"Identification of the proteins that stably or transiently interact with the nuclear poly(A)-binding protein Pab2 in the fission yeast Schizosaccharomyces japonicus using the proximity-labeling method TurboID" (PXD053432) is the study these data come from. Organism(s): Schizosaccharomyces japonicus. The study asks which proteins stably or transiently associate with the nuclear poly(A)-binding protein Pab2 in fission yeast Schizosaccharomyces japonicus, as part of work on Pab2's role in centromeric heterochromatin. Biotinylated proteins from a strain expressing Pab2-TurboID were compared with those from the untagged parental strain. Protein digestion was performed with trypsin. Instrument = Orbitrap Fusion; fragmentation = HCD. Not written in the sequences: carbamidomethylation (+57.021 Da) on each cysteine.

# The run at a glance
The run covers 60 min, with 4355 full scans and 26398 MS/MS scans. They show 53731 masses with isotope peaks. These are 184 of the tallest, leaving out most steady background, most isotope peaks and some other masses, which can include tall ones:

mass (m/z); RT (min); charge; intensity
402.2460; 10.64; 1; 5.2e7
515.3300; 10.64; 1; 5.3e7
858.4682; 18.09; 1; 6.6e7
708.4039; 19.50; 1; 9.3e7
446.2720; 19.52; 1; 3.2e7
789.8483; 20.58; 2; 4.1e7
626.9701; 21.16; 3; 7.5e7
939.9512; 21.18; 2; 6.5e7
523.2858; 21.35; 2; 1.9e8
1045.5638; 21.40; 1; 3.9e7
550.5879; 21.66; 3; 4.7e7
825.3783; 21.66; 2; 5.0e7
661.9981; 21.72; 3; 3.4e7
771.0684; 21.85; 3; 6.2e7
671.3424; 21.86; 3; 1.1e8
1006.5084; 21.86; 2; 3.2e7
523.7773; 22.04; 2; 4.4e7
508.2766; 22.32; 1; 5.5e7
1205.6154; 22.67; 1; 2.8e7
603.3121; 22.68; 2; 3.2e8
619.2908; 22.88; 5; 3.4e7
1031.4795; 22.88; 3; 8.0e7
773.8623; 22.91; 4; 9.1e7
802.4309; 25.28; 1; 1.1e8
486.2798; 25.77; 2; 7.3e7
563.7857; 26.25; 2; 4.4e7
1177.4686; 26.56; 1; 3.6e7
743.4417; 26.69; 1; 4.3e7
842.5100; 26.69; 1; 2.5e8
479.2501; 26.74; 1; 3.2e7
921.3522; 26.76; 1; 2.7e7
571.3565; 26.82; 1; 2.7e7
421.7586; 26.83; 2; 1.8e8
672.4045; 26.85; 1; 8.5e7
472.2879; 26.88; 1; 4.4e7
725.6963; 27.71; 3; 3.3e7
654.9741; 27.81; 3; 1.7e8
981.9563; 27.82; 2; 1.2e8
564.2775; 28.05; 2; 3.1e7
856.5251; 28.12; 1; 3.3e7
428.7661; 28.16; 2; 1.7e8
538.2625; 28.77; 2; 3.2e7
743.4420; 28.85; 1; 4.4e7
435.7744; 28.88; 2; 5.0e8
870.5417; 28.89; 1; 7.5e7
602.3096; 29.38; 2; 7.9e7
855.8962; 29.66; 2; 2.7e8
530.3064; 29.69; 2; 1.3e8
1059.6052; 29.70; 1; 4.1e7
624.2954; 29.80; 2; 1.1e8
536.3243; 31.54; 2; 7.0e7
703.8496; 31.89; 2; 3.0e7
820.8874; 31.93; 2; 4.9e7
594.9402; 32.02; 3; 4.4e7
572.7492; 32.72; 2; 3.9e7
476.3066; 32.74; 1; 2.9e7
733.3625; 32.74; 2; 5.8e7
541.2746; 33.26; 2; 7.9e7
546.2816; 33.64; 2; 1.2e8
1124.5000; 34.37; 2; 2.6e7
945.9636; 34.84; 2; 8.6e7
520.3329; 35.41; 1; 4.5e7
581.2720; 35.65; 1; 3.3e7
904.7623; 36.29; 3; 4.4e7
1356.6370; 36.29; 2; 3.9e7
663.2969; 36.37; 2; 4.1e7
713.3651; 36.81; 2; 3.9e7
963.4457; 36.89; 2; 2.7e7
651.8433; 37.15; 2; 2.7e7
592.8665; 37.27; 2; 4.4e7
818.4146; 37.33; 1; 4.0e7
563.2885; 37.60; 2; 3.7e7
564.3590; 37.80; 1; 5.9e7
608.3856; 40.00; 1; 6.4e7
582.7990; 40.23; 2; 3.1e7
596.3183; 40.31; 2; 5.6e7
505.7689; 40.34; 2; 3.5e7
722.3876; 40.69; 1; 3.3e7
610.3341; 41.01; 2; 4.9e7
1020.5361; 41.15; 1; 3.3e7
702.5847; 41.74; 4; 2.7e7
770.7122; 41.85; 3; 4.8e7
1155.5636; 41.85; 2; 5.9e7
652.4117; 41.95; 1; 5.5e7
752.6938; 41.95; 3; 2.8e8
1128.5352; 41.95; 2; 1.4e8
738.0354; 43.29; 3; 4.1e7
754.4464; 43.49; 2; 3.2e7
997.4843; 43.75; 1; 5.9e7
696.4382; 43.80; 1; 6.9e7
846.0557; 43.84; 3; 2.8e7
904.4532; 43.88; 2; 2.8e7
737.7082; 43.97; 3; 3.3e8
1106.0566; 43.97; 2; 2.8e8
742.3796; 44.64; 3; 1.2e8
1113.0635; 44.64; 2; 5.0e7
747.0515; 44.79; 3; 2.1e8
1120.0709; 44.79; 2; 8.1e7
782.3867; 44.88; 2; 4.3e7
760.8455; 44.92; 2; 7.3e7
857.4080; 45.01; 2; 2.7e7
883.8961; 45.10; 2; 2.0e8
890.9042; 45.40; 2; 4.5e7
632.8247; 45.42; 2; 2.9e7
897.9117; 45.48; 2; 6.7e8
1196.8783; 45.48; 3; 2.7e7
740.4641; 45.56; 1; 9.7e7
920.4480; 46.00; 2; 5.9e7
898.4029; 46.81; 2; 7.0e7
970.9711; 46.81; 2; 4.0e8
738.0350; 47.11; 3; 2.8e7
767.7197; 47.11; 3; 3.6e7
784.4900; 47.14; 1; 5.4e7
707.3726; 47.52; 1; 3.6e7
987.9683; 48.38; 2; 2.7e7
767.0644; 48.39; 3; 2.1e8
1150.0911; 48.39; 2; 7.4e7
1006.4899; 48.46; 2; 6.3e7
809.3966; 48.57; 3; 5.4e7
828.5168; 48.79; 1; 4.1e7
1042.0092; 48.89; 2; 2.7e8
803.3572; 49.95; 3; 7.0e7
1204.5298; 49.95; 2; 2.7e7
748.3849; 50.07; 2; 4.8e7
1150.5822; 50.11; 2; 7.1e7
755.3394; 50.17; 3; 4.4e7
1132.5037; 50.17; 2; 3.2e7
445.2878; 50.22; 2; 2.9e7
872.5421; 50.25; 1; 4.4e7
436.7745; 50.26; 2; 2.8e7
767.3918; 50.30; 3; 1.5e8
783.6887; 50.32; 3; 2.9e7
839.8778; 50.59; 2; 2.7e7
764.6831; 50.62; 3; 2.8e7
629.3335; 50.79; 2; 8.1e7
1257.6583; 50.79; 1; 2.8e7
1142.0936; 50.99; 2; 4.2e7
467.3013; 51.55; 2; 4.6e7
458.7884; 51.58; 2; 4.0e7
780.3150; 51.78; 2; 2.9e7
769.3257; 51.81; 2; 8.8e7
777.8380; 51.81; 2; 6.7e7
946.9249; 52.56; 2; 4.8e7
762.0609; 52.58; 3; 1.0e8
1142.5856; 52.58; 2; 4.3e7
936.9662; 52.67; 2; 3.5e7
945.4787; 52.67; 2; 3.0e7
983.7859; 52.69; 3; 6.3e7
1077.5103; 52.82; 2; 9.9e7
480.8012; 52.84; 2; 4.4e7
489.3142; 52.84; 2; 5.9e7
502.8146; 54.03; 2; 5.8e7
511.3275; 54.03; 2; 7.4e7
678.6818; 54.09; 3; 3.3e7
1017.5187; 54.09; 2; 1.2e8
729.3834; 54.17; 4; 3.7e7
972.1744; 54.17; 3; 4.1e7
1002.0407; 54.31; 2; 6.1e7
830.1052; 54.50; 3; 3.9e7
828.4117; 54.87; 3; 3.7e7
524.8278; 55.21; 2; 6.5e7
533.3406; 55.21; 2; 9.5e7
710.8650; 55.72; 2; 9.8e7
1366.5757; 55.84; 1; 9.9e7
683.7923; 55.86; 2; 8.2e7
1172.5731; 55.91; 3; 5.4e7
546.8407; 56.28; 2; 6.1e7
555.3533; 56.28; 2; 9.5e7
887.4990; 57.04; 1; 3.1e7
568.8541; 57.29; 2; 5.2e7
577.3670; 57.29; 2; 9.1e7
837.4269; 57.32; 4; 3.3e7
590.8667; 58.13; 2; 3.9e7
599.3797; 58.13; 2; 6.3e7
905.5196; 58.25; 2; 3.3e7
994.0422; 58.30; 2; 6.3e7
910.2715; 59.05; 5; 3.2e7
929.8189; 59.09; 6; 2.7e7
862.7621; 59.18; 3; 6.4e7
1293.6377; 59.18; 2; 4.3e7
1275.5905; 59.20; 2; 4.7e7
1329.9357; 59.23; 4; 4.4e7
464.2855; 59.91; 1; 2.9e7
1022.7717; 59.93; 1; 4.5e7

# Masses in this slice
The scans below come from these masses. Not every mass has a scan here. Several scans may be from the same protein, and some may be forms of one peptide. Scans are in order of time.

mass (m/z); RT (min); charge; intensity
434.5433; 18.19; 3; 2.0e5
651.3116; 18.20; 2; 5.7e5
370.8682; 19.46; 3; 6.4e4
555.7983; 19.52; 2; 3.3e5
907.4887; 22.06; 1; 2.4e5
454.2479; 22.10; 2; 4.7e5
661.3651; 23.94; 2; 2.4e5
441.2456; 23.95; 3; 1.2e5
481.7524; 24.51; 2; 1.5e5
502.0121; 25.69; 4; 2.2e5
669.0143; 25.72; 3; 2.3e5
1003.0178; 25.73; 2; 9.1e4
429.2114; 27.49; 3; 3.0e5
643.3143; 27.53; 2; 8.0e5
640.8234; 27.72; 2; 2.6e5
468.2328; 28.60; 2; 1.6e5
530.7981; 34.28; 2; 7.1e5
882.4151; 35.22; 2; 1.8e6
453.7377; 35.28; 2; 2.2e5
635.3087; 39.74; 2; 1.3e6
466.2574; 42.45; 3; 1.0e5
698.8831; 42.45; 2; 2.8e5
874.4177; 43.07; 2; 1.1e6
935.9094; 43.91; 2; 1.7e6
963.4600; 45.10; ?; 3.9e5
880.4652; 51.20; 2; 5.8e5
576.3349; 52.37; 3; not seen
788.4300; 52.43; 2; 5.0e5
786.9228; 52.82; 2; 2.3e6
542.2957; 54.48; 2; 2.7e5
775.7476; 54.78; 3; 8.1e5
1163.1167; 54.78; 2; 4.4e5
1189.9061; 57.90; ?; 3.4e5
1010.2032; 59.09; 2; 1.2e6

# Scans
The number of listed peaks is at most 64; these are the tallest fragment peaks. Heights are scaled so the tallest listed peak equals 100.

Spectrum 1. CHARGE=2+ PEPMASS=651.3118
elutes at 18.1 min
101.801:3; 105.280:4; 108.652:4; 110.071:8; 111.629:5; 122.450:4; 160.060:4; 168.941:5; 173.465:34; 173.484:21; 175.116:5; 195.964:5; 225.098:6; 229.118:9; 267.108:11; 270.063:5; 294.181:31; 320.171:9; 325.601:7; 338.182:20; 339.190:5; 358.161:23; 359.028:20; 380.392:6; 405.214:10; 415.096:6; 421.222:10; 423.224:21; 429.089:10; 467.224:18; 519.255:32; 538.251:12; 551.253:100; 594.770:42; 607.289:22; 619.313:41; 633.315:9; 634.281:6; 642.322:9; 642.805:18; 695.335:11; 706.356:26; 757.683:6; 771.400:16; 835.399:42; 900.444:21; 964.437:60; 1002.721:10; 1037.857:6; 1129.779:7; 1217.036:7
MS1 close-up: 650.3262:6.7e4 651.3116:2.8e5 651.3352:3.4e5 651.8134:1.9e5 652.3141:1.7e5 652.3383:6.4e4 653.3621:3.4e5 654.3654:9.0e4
Fragment annotation:
| m/z | ion |
|---|---|
| 175.116 | y1 +R |
| 421.222 | y3 +M[+15.9949]V |
| 607.289 | y5 +AD |
| 706.356 | y6 +V |
| 835.399 | y7 +E |
| 964.437 | y8 +E |
| 551.253 | y9++ +H |
| 594.770 | y10++ +S |
| 338.182 | b3 +LSH |
| 467.224 | b4 +E |
| 695.335 | b6 +EV |
| 771.400 | y7-CH4SO |
| 900.444 | y8-CH4SO |
| 519.255 | y9-CH4SO++ |
| 320.171 | b3-H2O |
| 619.313 | precursor-CH4SO++ |
| 642.805 | precursor-NH3++ |
| 225.098 | int. SH |
| 229.118 | int. EV |
| 267.108 | int. HE |
| 358.161 | int. EEV |
| 110.071 | immonium H |
Ranking:
  LSHEEVADM[+15.9949]VR (confident, 99%)
Protein: Calmodulin Cam1 (cam1, B6K825)

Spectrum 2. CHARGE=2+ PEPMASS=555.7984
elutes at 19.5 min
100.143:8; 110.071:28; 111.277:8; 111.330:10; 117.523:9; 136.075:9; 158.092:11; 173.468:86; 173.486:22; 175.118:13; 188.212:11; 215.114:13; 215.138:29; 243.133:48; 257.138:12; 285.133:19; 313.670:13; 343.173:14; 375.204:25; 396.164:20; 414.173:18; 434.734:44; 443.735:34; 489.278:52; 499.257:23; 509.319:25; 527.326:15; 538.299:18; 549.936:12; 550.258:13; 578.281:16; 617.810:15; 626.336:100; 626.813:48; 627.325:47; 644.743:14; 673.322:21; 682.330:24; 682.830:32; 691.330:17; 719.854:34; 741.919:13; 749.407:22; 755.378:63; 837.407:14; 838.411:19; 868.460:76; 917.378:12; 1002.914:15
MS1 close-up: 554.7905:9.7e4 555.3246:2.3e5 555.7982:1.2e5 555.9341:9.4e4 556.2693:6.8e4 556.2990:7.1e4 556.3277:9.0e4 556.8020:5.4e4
Fragment annotation:
| m/z | ion |
|---|---|
| 175.118 | y1 +R |
| 489.278 | y4 +SQV |
| 626.336 | y5 +H |
| 313.670 | y5++ |
| 755.378 | y6 +E |
| 868.460 | y7 +L |
| 434.734 | y7++ |
| 499.257 | y8++ +E |
| 243.133 | b2 +LE |
| 837.407 | b7 |
| 158.092 | y1-NH3 |
| 215.138 | a2 |
| 110.071 | immonium H |
Ranking:
  LELEHSQVR (confident, 99%)
Protein: Eukaryotic translation initiation factor 3 subunit E (int6, B6K2A8)

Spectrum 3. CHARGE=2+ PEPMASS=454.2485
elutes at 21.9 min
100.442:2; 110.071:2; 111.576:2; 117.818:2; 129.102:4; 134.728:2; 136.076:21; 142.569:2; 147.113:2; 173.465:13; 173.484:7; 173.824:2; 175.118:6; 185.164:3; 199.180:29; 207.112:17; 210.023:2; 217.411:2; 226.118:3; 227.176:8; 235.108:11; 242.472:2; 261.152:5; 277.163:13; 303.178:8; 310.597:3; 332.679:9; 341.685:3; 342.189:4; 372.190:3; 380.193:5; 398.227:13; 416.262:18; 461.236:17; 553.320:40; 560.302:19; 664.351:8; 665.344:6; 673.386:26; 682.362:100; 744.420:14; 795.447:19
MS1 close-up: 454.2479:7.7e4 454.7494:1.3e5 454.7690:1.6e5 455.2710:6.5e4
Fragment annotation:
| m/z | ion |
|---|---|
| 147.113 | y1 +K |
| 261.152 | y2 +N |
| 461.236 | y4 +AE |
| 560.302 | y5 +V |
| 673.386 | y6 +L |
| 744.420 | y7 +A |
| 235.108 | b2 +YA |
| 129.102 | y1-H2O |
| 372.190 | y3-H2O |
| 207.112 | a2 |
| 136.076 | immonium Y |
Ranking:
  YALVAENK (confident, 99%)
Protein: Thioredoxin peroxidase (pmp20, B6K3I1)

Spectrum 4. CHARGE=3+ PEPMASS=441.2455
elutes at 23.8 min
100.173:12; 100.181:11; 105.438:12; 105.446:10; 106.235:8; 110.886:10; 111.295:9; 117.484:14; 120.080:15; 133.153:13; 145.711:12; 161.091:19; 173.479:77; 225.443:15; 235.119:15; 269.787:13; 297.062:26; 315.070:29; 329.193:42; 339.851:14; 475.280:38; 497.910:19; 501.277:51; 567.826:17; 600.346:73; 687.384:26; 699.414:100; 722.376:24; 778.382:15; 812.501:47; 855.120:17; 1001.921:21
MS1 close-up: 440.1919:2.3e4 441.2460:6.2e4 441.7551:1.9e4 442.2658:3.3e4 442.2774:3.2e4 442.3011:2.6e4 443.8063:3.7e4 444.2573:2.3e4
Fragment annotation:
| m/z | ion |
|---|---|
| 329.193 | y3 +PGR |
| 501.277 | y5 +AT |
| 600.346 | y6 +V |
| 699.414 | y7 +V |
| 812.501 | y8 +I |
| 475.280 | y9++ +H |
| 722.376 | b7 |
| 161.091 | a2 |
| 235.119 | int. PH |
Ranking:
  STSPHIVVATPGR (confident, 99%)
Protein: ATP-dependent RNA helicase SUB2 (uap56, B6K783)

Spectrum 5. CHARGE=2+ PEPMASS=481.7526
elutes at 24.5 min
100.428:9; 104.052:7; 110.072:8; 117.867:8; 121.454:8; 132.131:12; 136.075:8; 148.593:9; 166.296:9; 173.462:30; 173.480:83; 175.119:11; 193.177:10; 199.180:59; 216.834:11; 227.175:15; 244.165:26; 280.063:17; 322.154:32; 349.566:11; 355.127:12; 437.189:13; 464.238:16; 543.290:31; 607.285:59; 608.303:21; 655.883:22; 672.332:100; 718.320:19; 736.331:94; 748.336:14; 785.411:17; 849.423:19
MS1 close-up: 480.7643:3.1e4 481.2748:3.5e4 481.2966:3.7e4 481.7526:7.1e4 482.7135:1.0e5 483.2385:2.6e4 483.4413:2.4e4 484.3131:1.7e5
Fragment annotation:
| m/z | ion |
|---|---|
| 175.119 | y1 +R |
| 322.154 | y2 +M[+15.9949] |
| 607.285 | y5 +AVD |
| 736.331 | y6 +E |
| 849.423 | y7 +L |
| 227.175 | b2 +LL |
| 543.290 | y5-CH4SO |
| 672.332 | y6-CH4SO |
| 718.320 | y6-H2O |
| 785.411 | y7-CH4SO |
| 199.180 | a2 |
| 104.052 | immonium M |
Ranking:
  LLEAVDM[+15.9949]R (confident, 99%)
Protein: ATP-dependent RNA helicase SUB2 (uap56, B6K783)

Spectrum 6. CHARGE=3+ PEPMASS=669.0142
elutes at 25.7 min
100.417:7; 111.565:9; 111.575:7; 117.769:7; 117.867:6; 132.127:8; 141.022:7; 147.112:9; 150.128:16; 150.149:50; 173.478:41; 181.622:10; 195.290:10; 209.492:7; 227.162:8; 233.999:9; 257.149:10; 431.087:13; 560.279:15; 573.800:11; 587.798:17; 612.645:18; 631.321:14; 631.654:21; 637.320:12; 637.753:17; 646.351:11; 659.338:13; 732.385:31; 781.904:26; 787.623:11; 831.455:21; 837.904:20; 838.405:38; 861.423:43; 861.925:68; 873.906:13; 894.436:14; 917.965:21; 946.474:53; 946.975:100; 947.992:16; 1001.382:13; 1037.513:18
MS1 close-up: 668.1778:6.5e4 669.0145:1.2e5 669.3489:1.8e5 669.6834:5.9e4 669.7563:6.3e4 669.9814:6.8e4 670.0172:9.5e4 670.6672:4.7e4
Fragment annotation:
| m/z | ion |
|---|---|
| 147.112 | y1 +K |
| 732.385 | y7 |
| 831.455 | y8 +V |
| 861.423 | y15++ |
| 917.965 | y16++ +I |
| 946.474 | y17++ +G |
| 631.321 | y17+++ |
| 1037.513 | b9 |
| 587.798 | b10++ +H |
| 637.320 | b11++ +V |
| 837.904 | b15++ |
| 894.436 | b16++ +I |
| 631.654 | y17+++ isotope |
| 838.405 | b15++ isotope |
| 861.925 | y15++ isotope |
| 946.975 | y17++ isotope |
Ranking:
  IGICDRPPQHVANSEIAK (confident, 99%)
Protein: Tubulin alpha chain (atb2, B6K2P3)

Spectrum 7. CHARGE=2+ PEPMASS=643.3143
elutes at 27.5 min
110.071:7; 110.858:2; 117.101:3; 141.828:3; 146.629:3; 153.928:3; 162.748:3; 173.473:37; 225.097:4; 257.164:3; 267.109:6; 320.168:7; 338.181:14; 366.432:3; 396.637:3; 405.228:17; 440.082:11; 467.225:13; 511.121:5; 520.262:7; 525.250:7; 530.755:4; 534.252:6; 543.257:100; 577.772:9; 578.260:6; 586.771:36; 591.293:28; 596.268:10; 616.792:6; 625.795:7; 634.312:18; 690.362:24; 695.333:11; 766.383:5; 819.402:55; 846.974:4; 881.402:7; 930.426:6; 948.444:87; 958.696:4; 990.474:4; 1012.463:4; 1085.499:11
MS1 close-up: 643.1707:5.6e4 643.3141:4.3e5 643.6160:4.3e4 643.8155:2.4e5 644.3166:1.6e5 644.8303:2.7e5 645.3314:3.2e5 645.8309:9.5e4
Compared with scan 1, the neutral mass is about 15.99 Da lighter. Shared peaks include scan 1's b3, b4 and b6. Moved by the same mass: that scan's y3 to 405.228, y5 to 591.293, y6 to 690.362, y7 to 819.402, y8 to 948.444.
Fragment annotation:
| m/z | ion |
|---|---|
| 405.228 | y3 +MVR |
| 520.262 | y4 +D |
| 591.293 | y5 +A |
| 690.362 | y6 +V |
| 819.402 | y7 +E |
| 948.444 | y8 +E |
| 1085.499 | y9 +H |
| 543.257 | y9++ |
| 586.771 | y10++ +S |
| 338.181 | b3 +LSH |
| 467.225 | b4 +E |
| 596.268 | b5 +E |
| 695.333 | b6 +V |
| 766.383 | b7 +A |
| 881.402 | b8 +D |
| 257.164 | y2-NH3 |
| 930.426 | y8-H2O |
| 534.252 | y9-H2O++ |
| 577.772 | y10-H2O++ |
| 320.168 | b3-H2O |
| 578.260 | b5-H2O |
| 634.312 | precursor-H2O++ |
| 225.097 | int. SH |
| 267.109 | int. HE |
| 110.071 | immonium H |
Ranking:
  LSHEEVADMVR (confident, 99%)
Protein: Calmodulin Cam1 (cam1, B6K825)

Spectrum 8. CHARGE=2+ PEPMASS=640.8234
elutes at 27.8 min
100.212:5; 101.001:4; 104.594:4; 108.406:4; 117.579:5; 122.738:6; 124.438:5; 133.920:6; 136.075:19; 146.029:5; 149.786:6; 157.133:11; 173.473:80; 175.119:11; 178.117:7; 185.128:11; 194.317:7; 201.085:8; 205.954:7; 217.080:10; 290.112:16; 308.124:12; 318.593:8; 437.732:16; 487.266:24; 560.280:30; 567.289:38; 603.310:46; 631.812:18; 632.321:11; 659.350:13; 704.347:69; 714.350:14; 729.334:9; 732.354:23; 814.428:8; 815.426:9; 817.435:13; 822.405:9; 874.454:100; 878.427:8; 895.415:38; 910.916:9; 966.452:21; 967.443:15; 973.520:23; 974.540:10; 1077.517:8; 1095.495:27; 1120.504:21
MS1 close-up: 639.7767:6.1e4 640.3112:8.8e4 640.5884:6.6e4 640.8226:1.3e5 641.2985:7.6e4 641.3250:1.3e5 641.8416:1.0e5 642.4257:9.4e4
Fragment annotation:
| m/z | ion |
|---|---|
| 175.119 | y1 +R |
| 567.289 | y5 |
| 704.347 | y6 +H |
| 817.435 | y7 +I |
| 874.454 | y8 +G |
| 437.732 | y8++ |
| 973.520 | y9 +V |
| 487.266 | y9++ |
| 308.124 | b3 +GSY |
| 714.350 | b7 |
| 560.280 | y10-NH3++ |
| 603.310 | y11-H2O++ |
| 290.112 | b3-H2O |
| 631.812 | precursor-H2O++ |
| 136.075 | immonium Y |
Ranking:
  GSYVGIHSTGFR (confident, 99%)
Protein: ATP-dependent RNA helicase SUB2 (uap56, B6K783)
Probable co-eluting peptide: LAEAYEGEEIR/2 at m/z 640.31, with b2 185.128, y6 732.354, y7 895.415, y8 966.452, y9 1095.495

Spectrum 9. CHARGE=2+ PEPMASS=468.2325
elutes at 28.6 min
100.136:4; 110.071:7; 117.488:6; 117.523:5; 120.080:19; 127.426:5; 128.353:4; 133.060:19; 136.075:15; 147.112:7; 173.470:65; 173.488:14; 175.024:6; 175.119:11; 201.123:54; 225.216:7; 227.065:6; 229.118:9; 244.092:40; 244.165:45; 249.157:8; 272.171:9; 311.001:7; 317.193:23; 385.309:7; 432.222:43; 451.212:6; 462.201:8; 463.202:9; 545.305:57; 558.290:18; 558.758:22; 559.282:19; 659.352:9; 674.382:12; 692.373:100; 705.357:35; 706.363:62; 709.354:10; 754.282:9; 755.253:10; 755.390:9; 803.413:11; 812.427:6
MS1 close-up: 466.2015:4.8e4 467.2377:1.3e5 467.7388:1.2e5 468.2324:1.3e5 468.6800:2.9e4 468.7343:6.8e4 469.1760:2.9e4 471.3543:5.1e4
Fragment annotation:
| m/z | ion |
|---|---|
| 175.119 | y1 +R |
| 317.193 | y3 +AA |
| 432.222 | y4 +D |
| 545.305 | y5 +L |
| 692.373 | y6 +F |
| 244.092 | b2 +DQ |
| 803.413 | y7-NH3 |
| 227.065 | b2-NH3 |
| 120.080 | immonium F |
Ranking:
  DQFLDAAR (confident, 99%)
Protein: Eukaryotic translation initiation factor 3 subunit E (int6, B6K2A8)

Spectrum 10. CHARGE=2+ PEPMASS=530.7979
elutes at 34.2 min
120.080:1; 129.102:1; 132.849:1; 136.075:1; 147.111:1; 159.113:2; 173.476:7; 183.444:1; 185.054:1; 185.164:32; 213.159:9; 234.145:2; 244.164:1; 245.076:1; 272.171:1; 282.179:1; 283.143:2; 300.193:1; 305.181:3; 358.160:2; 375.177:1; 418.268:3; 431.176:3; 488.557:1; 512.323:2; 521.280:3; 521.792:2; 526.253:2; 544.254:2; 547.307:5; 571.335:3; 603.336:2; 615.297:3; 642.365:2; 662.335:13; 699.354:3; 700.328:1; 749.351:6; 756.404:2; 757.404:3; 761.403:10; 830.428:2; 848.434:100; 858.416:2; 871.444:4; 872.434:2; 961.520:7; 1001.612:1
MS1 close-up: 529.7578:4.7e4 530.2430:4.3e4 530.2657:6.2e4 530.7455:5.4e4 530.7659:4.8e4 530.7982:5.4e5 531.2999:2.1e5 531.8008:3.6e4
Fragment annotation:
| m/z | ion |
|---|---|
| 147.111 | y1 +K |
| 234.145 | y2 +S |
| 305.181 | y3 +A |
| 418.268 | y4 +L |
| 547.307 | y5 +E |
| 662.335 | y6 +D |
| 761.403 | y7 +V |
| 848.434 | y8 +S |
| 961.520 | y9 +I |
| 213.159 | b2 +VI |
| 300.193 | b3 +S |
| 756.404 | b7 |
| 129.102 | y1-H2O |
| 830.428 | y8-H2O |
| 282.179 | b3-H2O |
| 185.164 | a2 |
| 521.792 | precursor-H2O++ |
| 245.076 | int. DE |
| 358.160 | int. DEL |
| 431.176 | int. SVDE |
Ranking:
  VISVDELASK (confident, 99%)
Protein: Eukaryotic translation initiation factor 3 subunit E (int6, B6K2A8)

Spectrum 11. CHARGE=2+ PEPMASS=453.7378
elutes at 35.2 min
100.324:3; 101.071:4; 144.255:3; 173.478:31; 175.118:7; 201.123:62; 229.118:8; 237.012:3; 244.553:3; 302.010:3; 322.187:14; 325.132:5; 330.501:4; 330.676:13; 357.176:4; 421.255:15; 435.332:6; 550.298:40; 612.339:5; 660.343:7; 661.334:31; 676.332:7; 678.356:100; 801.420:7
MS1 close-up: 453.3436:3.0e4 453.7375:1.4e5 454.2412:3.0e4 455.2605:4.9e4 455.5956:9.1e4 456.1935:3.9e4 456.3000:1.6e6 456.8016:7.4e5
Fragment annotation:
| m/z | ion |
|---|---|
| 175.118 | y1 +R |
| 322.187 | y2 +F |
| 421.255 | y3 +V |
| 550.298 | y4 +E |
| 678.356 | y5 +Q |
| 229.118 | b2 +DI |
| 357.176 | b3 +Q |
| 660.343 | y5-H2O |
| 661.334 | y5-NH3 |
| 330.676 | y5-H2O++ |
| 201.123 | a2 |
| 101.071 | immonium Q |
Ranking:
  DIQEVFR (confident, 99%)
Protein: ATP-dependent RNA helicase SUB2 (uap56, B6K783)

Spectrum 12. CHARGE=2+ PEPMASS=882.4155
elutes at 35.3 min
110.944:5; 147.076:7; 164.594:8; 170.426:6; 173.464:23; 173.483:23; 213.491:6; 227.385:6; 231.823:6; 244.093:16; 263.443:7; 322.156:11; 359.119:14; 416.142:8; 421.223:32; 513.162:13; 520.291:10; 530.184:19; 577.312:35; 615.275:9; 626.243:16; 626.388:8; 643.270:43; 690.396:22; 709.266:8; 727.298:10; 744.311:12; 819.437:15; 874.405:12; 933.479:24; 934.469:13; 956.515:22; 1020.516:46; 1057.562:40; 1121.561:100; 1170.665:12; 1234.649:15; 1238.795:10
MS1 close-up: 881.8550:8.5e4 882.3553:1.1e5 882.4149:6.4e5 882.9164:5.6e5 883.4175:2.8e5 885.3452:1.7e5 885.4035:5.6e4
Fragment annotation:
| m/z | ion |
|---|---|
| 322.156 | y2 +M[+15.9949]R |
| 421.223 | y3 +V |
| 520.291 | y4 +V |
| 577.312 | y5 +G |
| 690.396 | y6 +L |
| 819.437 | y7 +E |
| 933.479 | y8 +N |
| 1020.516 | y9 +S |
| 1121.561 | y10 +T |
| 1234.649 | y11 +I |
| 244.093 | b2 +DQ |
| 359.119 | b3 +D |
| 416.142 | b4 +G |
| 530.184 | b5 +N |
| 643.270 | b6 +I |
| 744.311 | b7 +T |
| 956.515 | y9-CH4SO |
| 1057.562 | y10-CH4SO |
| 513.162 | b5-NH3 |
| 626.243 | b6-NH3 |
| 727.298 | b7-NH3 |
| 615.275 | a6 |
Ranking:
  DQDGNITSNELGVVM[+15.9949]R (confident, 99%)
Protein: Calmodulin Cam1 (cam1, B6K825)

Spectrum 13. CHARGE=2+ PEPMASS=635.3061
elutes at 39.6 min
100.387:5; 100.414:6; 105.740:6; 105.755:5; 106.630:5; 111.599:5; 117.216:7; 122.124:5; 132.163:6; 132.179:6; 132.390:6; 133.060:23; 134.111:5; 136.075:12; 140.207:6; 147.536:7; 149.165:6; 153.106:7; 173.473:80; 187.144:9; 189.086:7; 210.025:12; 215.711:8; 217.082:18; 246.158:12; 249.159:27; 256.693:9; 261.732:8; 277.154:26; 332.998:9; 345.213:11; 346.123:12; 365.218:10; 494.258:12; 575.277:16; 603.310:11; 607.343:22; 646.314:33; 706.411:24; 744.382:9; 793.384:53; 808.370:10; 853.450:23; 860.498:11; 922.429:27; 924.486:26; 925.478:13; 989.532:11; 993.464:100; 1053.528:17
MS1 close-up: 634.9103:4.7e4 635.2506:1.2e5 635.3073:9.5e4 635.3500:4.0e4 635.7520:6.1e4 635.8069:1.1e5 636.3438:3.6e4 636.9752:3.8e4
Fragment annotation:
| m/z | ion |
|---|---|
| 365.218 | y3 +FAK |
| 494.258 | y4 +E |
| 607.343 | y5 +L |
| 706.411 | y6 +V |
| 853.450 | y7 +M[+15.9949] |
| 924.486 | y8 +A |
| 1053.528 | y9 +E |
| 217.082 | b2 +TD |
| 346.123 | b3 +E |
| 989.532 | y9-CH4SO |
| 189.086 | a2 |
Ranking:
  TDEAM[+15.9949]VLEFAK (confident, 99%)
Protein: Eukaryotic translation initiation factor 3 subunit E (int6, B6K2A8)

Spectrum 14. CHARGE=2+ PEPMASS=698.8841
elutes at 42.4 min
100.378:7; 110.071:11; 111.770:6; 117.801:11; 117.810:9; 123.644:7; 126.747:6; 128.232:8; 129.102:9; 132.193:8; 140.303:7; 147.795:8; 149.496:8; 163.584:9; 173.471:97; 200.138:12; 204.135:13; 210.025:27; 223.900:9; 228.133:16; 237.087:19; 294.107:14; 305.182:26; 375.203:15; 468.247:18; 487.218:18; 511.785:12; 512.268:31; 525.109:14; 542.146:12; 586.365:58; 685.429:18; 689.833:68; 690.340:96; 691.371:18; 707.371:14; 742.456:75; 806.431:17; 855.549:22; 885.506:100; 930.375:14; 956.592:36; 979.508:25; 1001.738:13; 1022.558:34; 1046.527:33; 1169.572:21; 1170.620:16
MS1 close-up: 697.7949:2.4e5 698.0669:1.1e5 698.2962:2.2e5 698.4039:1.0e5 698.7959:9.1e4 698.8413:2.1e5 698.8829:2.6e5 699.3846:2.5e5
Fragment annotation:
| m/z | ion |
|---|---|
| 204.135 | y2 +GK |
| 305.182 | y3 +T |
| 885.506 | y8 |
| 1022.558 | y9 +H |
| 511.785 | y9++ |
| 228.133 | b2 +NL |
| 375.203 | b3 +F |
| 512.268 | b4 +H |
| 979.508 | b8 |
| 129.102 | y1-H2O |
| 200.138 | a2 |
| 468.247 | int. PEQL |
| 110.071 | immonium H |
Ranking:
  NLFHPEQLITGK (confident, 99%)
Protein: Tubulin alpha chain (atb2, B6K2P3)

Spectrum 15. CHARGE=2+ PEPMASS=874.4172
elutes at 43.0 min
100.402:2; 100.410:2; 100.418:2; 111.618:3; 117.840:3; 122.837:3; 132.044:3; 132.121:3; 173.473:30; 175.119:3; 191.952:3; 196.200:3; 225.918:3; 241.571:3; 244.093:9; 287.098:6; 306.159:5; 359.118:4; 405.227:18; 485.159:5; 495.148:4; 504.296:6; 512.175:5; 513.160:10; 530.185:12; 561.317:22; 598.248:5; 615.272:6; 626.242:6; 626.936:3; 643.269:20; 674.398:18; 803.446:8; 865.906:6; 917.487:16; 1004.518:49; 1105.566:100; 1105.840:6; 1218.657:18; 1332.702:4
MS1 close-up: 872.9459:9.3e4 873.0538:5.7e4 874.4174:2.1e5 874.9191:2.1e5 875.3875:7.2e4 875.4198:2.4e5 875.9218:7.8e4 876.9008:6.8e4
Compared with scan 12, the neutral mass is about 16.00 Da lighter. Shared peaks include scan 12's b2, b3, b5 and b6. Shifted by that mass: that scan's y2 to 306.159, y3 to 405.227, y4 to 504.296, y5 to 561.317, y6 to 674.398.
Fragment annotation:
| m/z | ion |
|---|---|
| 175.119 | y1 +R |
| 306.159 | y2 +M |
| 405.227 | y3 +V |
| 504.296 | y4 +V |
| 561.317 | y5 +G |
| 674.398 | y6 +L |
| 803.446 | y7 +E |
| 917.487 | y8 +N |
| 1004.518 | y9 +S |
| 1105.566 | y10 +T |
| 1218.657 | y11 +I |
| 1332.702 | y12 +N |
| 244.093 | b2 +DQ |
| 359.118 | b3 +D |
| 530.185 | b5 +GN |
| 643.269 | b6 +I |
| 512.175 | b5-H2O |
| 513.160 | b5-NH3 |
| 626.242 | b6-NH3 |
| 615.272 | a6 |
| 865.906 | precursor-NH3++ |
| 287.098 | int. DGN |
Ranking:
  DQDGNITSNELGVVMR (confident, 99%)
Protein: Calmodulin Cam1 (cam1, B6K825)

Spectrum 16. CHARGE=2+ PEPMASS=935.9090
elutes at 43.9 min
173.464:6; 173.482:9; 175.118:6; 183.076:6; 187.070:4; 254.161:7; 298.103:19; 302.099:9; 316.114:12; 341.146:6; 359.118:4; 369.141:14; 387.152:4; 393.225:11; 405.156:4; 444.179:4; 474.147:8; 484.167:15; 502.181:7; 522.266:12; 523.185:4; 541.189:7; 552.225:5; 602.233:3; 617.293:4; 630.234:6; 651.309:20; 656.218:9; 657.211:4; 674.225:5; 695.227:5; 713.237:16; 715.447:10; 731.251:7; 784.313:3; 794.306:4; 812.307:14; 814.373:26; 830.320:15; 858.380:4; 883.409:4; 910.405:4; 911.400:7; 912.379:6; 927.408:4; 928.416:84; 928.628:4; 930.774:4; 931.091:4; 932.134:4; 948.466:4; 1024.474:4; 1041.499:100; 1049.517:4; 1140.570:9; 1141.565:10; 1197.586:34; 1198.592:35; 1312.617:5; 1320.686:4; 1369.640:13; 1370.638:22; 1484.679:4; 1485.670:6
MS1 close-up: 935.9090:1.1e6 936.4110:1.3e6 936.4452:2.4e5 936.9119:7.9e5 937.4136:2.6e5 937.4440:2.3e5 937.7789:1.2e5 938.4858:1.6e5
Fragment annotation:
| m/z | ion |
|---|---|
| 175.118 | y1 +R |
| 393.225 | y3 +FA |
| 522.266 | y4 +E |
| 651.309 | y5 +E |
| 814.373 | y6 +Y |
| 928.416 | y7 +N |
| 1041.499 | y8 +I |
| 1140.570 | y9 +V |
| 1197.586 | y10 +G |
| 1312.617 | y11 +D |
| 1369.640 | y12 +G |
| 1484.679 | y13 +D |
| 316.114 | b3 +EAD |
| 387.152 | b4 +A |
| 502.181 | b5 +D |
| 674.225 | b7 +GD |
| 731.251 | b8 +G |
| 830.320 | b9 +V |
| 910.405 | y7-H2O |
| 911.400 | y7-NH3 |
| 1024.474 | y8-NH3 |
| 183.076 | b2-H2O |
| 298.103 | b3-H2O |
| 369.141 | b4-H2O |
| 484.167 | b5-H2O |
| 541.189 | b6-H2O |
| 656.218 | b7-H2O |
| 713.237 | b8-H2O |
| 812.307 | b9-H2O |
| 187.070 | int. AD |
| 302.099 | int. DAD |
| 359.118 | int. DADG |
| 1141.565 | y9 isotope |
| 1198.592 | y10 isotope |
| 1370.638 | y12 isotope |
| 1485.670 | y13 isotope |
Ranking:
  EADADGDGVINYEEFAR (confident, 99%)
Protein: Calmodulin Cam1 (cam1, B6K825)

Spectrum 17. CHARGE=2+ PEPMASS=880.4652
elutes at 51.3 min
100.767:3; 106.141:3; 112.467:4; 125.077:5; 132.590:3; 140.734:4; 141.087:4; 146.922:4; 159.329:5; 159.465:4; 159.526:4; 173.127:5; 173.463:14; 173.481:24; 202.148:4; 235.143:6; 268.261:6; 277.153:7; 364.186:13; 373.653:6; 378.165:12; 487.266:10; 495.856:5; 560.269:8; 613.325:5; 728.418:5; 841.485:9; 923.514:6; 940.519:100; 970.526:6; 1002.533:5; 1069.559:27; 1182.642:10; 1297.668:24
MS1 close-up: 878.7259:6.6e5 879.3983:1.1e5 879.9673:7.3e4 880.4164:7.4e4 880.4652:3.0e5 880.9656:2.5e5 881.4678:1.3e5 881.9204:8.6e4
Fragment annotation:
| m/z | ion |
|---|---|
| 940.519 | y8 |
| 1069.559 | y9 +E |
| 1182.642 | y10 +L |
| 1297.668 | y11 +D |
| 364.186 | b3 +SIY |
| 613.325 | y5-NH3 |
| 560.269 | b5-H2O |
| 173.127 | a2 |
| 277.153 | int. IY |
| 378.165 | int. YVD |
Ranking:
  SIYVDLEPNVIDQVR (fairly confident, 90%)
Protein: Tubulin alpha chain (atb2, B6K2P3)

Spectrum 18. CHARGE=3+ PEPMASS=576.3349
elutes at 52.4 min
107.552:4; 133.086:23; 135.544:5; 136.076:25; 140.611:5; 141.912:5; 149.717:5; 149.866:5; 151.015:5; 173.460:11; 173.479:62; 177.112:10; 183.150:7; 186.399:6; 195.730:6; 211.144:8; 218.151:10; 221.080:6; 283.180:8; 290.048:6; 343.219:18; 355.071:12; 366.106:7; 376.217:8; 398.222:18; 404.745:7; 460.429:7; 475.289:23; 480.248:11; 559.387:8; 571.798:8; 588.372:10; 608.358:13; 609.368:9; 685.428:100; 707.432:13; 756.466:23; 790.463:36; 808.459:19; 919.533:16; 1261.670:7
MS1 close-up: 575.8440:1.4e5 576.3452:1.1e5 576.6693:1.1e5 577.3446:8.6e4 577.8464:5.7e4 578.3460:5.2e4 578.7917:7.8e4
Fragment annotation:
| m/z | ion |
|---|---|
| 218.151 | y2 +AK |
| 376.217 | y4 +SA |
| 475.289 | y5 +V |
| 588.372 | y6 +I |
| 685.428 | y7 +P |
| 343.219 | y7++ |
| 756.466 | y8 +A |
| 919.533 | y9 +Y |
| 398.222 | b3 +IHF |
| 608.358 | b5 +PL |
| 707.432 | b6 +V |
| 404.745 | b7++ +T |
| 790.463 | b7-H2O |
| 183.150 | int. PL-CO |
| 211.144 | int. PL |
| 136.076 | immonium Y |
Ranking:
  IHFPLVTYAPIVSAAK (confident, 99%)
Protein: Tubulin alpha chain (atb2, B6K2P3)

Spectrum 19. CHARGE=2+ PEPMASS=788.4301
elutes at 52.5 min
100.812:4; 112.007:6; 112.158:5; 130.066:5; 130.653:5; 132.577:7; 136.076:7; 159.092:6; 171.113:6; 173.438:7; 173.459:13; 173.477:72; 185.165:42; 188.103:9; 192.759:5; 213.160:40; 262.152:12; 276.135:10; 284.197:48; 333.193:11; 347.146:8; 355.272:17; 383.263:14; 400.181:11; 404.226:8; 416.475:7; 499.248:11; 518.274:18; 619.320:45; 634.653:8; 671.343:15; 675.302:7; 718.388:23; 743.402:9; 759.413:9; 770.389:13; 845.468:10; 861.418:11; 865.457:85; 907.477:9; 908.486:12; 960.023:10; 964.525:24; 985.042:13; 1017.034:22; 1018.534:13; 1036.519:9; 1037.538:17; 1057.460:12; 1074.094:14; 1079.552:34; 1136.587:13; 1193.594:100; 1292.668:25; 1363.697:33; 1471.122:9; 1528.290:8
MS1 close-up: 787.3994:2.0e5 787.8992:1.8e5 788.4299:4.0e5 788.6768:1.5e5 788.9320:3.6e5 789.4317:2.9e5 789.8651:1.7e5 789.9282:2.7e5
Fragment annotation:
| m/z | ion |
|---|---|
| 333.193 | y2 +WK |
| 404.226 | y3 +A |
| 518.274 | y4 +N |
| 619.320 | y5 +T |
| 718.388 | y6 +V |
| 865.457 | y7 +F |
| 964.525 | y8 +V |
| 1079.552 | y9 +D |
| 1193.594 | y10 +N |
| 1292.668 | y11 +V |
| 1363.697 | y12 +A |
| 213.160 | b2 +IV |
| 284.197 | b3 +A |
| 383.263 | b4 +V |
| 185.165 | a2 |
| 355.272 | a4 |
| 171.113 | int. VA |
| 400.181 | int. AVND |
| 159.092 | immonium W |
Ranking:
  IVAVNDVFVTNAWK (confident, 99%)
Protein: Thioredoxin peroxidase (pmp20, B6K3I1)

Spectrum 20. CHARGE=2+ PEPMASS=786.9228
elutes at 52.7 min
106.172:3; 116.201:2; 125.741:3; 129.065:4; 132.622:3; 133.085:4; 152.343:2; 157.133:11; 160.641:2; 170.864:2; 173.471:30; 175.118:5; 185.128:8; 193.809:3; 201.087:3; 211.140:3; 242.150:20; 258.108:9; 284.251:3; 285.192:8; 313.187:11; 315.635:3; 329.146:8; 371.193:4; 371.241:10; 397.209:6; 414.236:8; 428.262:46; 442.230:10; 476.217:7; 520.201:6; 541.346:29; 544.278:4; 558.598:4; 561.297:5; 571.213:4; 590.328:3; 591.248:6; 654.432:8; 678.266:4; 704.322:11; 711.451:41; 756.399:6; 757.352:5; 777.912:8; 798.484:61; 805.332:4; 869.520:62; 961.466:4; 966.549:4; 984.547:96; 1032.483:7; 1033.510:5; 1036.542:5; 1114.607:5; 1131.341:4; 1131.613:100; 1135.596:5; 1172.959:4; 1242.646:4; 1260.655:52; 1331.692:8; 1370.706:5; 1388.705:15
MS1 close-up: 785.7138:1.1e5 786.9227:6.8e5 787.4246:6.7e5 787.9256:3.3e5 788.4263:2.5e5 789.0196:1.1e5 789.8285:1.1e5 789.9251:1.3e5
Fragment annotation:
| m/z | ion |
|---|---|
| 175.118 | y1 +R |
| 371.241 | y3 +PV |
| 428.262 | y4 +G |
| 541.346 | y5 +L |
| 654.432 | y6 +L |
| 711.451 | y7 +G |
| 798.484 | y8 +S |
| 869.520 | y9 +A |
| 984.547 | y10 +D |
| 1131.613 | y11 +F |
| 1260.655 | y12 +E |
| 1331.692 | y13 +A |
| 1388.705 | y14 +G |
| 185.128 | b2 +AL |
| 242.150 | b3 +G |
| 313.187 | b4 +A |
| 442.230 | b5 +E |
| 704.322 | b7 +FD |
| 966.549 | y10-H2O |
| 1242.646 | y12-H2O |
| 1370.706 | y14-H2O |
| 757.352 | b8-H2O |
| 157.133 | a2 |
| 285.192 | a4 |
| 414.236 | a5 |
| 777.912 | precursor-H2O++ |
| 129.065 | int. GA |
| 201.087 | int. AE |
| 258.108 | int. GAE |
| 371.193 | int. LGAE |
Ranking:
  ALGAEFDASGLLGPVR (confident, 99%)
Protein: Thioredoxin peroxidase (pmp20, B6K3I1)

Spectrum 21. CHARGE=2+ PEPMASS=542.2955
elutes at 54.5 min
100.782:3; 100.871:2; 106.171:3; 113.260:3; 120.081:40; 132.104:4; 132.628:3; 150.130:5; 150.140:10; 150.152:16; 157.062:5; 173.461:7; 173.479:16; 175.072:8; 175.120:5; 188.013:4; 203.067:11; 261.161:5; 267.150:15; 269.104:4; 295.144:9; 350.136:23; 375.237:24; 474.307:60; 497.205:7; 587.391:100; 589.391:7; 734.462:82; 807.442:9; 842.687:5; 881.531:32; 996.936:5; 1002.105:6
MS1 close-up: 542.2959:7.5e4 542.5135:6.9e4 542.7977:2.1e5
Fragment annotation:
| m/z | ion |
|---|---|
| 175.120 | y1 +R |
| 375.237 | y3 +SL |
| 474.307 | y4 +V |
| 587.391 | y5 +L |
| 734.462 | y6 +F |
| 881.531 | y7 +F |
| 203.067 | b2 +SD |
| 350.136 | b3 +F |
| 497.205 | b4 +F |
| 175.072 | a2 |
| 261.161 | int. FL |
| 267.150 | int. FF-CO |
| 295.144 | int. FF |
| 120.081 | immonium F |
Ranking:
  SDFFLVSLR (confident, 99%)
Protein: Eukaryotic translation initiation factor 3 subunit E (int6, B6K2A8)

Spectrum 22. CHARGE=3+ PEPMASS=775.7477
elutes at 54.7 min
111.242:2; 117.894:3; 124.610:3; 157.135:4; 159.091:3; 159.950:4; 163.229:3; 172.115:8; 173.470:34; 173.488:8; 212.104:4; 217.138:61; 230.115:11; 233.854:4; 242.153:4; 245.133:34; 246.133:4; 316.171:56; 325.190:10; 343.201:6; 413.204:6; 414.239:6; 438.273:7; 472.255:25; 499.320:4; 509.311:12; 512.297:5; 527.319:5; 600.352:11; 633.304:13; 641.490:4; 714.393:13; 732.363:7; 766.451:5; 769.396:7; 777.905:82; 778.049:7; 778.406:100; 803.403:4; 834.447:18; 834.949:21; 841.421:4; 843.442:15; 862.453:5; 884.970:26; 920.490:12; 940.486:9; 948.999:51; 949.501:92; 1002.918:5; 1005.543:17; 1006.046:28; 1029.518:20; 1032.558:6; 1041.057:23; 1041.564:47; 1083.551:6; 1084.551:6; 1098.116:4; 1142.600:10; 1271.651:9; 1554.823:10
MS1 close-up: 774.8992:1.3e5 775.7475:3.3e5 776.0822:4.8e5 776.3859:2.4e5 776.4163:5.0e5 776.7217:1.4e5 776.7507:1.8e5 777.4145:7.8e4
Fragment annotation:
| m/z | ion |
|---|---|
| 472.255 | y4 |
| 600.352 | y5 +K |
| 714.393 | y6 +N |
| 843.442 | y7 +E |
| 1029.518 | y8 +W |
| 1142.600 | y9 +L |
| 1271.651 | y10 +E |
| 777.905 | y13++ +PSV |
| 834.447 | y14++ +L |
| 884.970 | y15++ +T |
| 920.490 | y16++ +A |
| 948.999 | y17++ +G |
| 1005.543 | y18++ +L |
| 1041.057 | y19++ +A |
| 245.133 | b2 +MI |
| 316.171 | b3 +A |
| 769.396 | y13-NH3++ |
| 940.486 | y17-NH3++ |
| 217.138 | a2 |
| 212.104 | int. PN |
| 230.115 | int. GAT |
| 242.153 | int. ALG |
| 343.201 | int. LGAT |
| 413.204 | int. PSVE |
| 159.091 | immonium W |
| 778.406 | y13++ isotope |
| 834.949 | y14++ isotope |
| 949.501 | y17++ isotope |
| 1006.046 | y18++ isotope |
| 1041.564 | y19++ isotope |
Ranking:
  MIALGATLPSVELWENKPNNK (confident, 99%)
Protein: Thioredoxin peroxidase (pmp20, B6K3I1)

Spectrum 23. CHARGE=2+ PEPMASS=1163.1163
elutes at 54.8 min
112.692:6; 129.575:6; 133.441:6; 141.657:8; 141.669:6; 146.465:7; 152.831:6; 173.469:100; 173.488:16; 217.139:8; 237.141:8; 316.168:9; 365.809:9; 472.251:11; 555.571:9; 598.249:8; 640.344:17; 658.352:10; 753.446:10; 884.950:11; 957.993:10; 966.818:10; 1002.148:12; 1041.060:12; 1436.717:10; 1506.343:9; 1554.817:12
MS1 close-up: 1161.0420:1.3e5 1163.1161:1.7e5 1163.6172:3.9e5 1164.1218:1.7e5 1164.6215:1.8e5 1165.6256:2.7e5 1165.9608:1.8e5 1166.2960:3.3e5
Same neutral mass as scan 22, at another charge and at about the same time. The peaks in common include scan 22's b3, y4, y15++ and y19++.
Fragment annotation:
| m/z | ion |
|---|---|
| 472.251 | y4 |
| 1554.817 | y13 |
| 884.950 | y15++ +TL |
| 1041.060 | y19++ |
| 316.168 | b3 +MIA |
| 658.352 | b7 |
| 640.344 | b7-H2O |
| 753.446 | b8-H2O |
| 217.139 | a2 |
Ranking:
  MIALGATLPSVELWENKPNNK (fairly confident, 90%)
Protein: Thioredoxin peroxidase (pmp20, B6K3I1)

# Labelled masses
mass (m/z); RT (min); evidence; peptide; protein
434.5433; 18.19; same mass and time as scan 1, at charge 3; LSHEEVADM[+15.9949]VR; cam1
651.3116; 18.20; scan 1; LSHEEVADM[+15.9949]VR; cam1
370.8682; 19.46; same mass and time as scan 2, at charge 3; LELEHSQVR; int6
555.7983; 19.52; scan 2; LELEHSQVR; int6
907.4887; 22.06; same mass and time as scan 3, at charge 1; YALVAENK; pmp20
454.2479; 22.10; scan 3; YALVAENK; pmp20
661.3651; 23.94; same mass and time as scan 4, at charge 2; STSPHIVVATPGR; uap56
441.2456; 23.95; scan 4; STSPHIVVATPGR; uap56
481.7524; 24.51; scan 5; LLEAVDM[+15.9949]R; uap56
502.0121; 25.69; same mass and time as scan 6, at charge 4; IGICDRPPQHVANSEIAK; atb2
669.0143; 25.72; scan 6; IGICDRPPQHVANSEIAK; atb2
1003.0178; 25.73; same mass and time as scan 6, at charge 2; IGICDRPPQHVANSEIAK; atb2
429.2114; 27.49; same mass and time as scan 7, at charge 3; LSHEEVADMVR; cam1
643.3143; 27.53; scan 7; LSHEEVADMVR; cam1
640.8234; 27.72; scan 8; GSYVGIHSTGFR; uap56
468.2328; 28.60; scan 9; DQFLDAAR; int6
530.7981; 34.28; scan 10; VISVDELASK; int6
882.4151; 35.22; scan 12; DQDGNITSNELGVVM[+15.9949]R; cam1
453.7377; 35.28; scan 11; DIQEVFR; uap56
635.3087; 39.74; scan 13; TDEAM[+15.9949]VLEFAK; int6
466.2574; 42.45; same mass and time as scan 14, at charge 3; NLFHPEQLITGK; atb2
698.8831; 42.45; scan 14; NLFHPEQLITGK; atb2
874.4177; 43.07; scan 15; DQDGNITSNELGVVMR; cam1
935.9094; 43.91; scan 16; EADADGDGVINYEEFAR; cam1
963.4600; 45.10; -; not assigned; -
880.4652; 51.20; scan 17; SIYVDLEPNVIDQVR; atb2
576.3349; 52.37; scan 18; IHFPLVTYAPIVSAAK; atb2
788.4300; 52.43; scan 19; IVAVNDVFVTNAWK; pmp20
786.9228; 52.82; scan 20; ALGAEFDASGLLGPVR; pmp20
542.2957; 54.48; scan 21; SDFFLVSLR; int6
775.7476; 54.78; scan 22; MIALGATLPSVELWENKPNNK; pmp20
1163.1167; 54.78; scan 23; MIALGATLPSVELWENKPNNK; pmp20
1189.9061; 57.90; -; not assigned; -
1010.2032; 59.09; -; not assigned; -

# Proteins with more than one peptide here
- Scans 1, 7, 12, 15 and 16: 3 peptides of Calmodulin Cam1 (cam1, B6K825). These scans cover residues 24-39 and 118-145 of its 150 residues.
- Scans 2, 9, 10, 13 and 21: 5 peptides of Eukaryotic translation initiation factor 3 subunit E (int6, B6K2A8). These scans cover residues 106-116, 371-387 and 400-418 of its 528 residues.
- Scans 3, 19, 20, 22 and 23: 4 peptides of Thioredoxin peroxidase (pmp20, B6K3I1). These scans cover residues 1-21, 66-79, 103-118 and 122-129 of its 155 residues.
- Scans 4, 5, 8 and 11: 4 peptides of ATP-dependent RNA helicase SUB2 (uap56, B6K783). These scans cover residues 43-54, 171-183, 209-216 and 218-224 of its 434 residues.
- Scans 6, 14, 17 and 18: 4 peptides of Tubulin alpha chain (atb2, B6K2P3). These scans cover residues 65-79, 85-96, 265-280 and 353-370 of its 449 residues.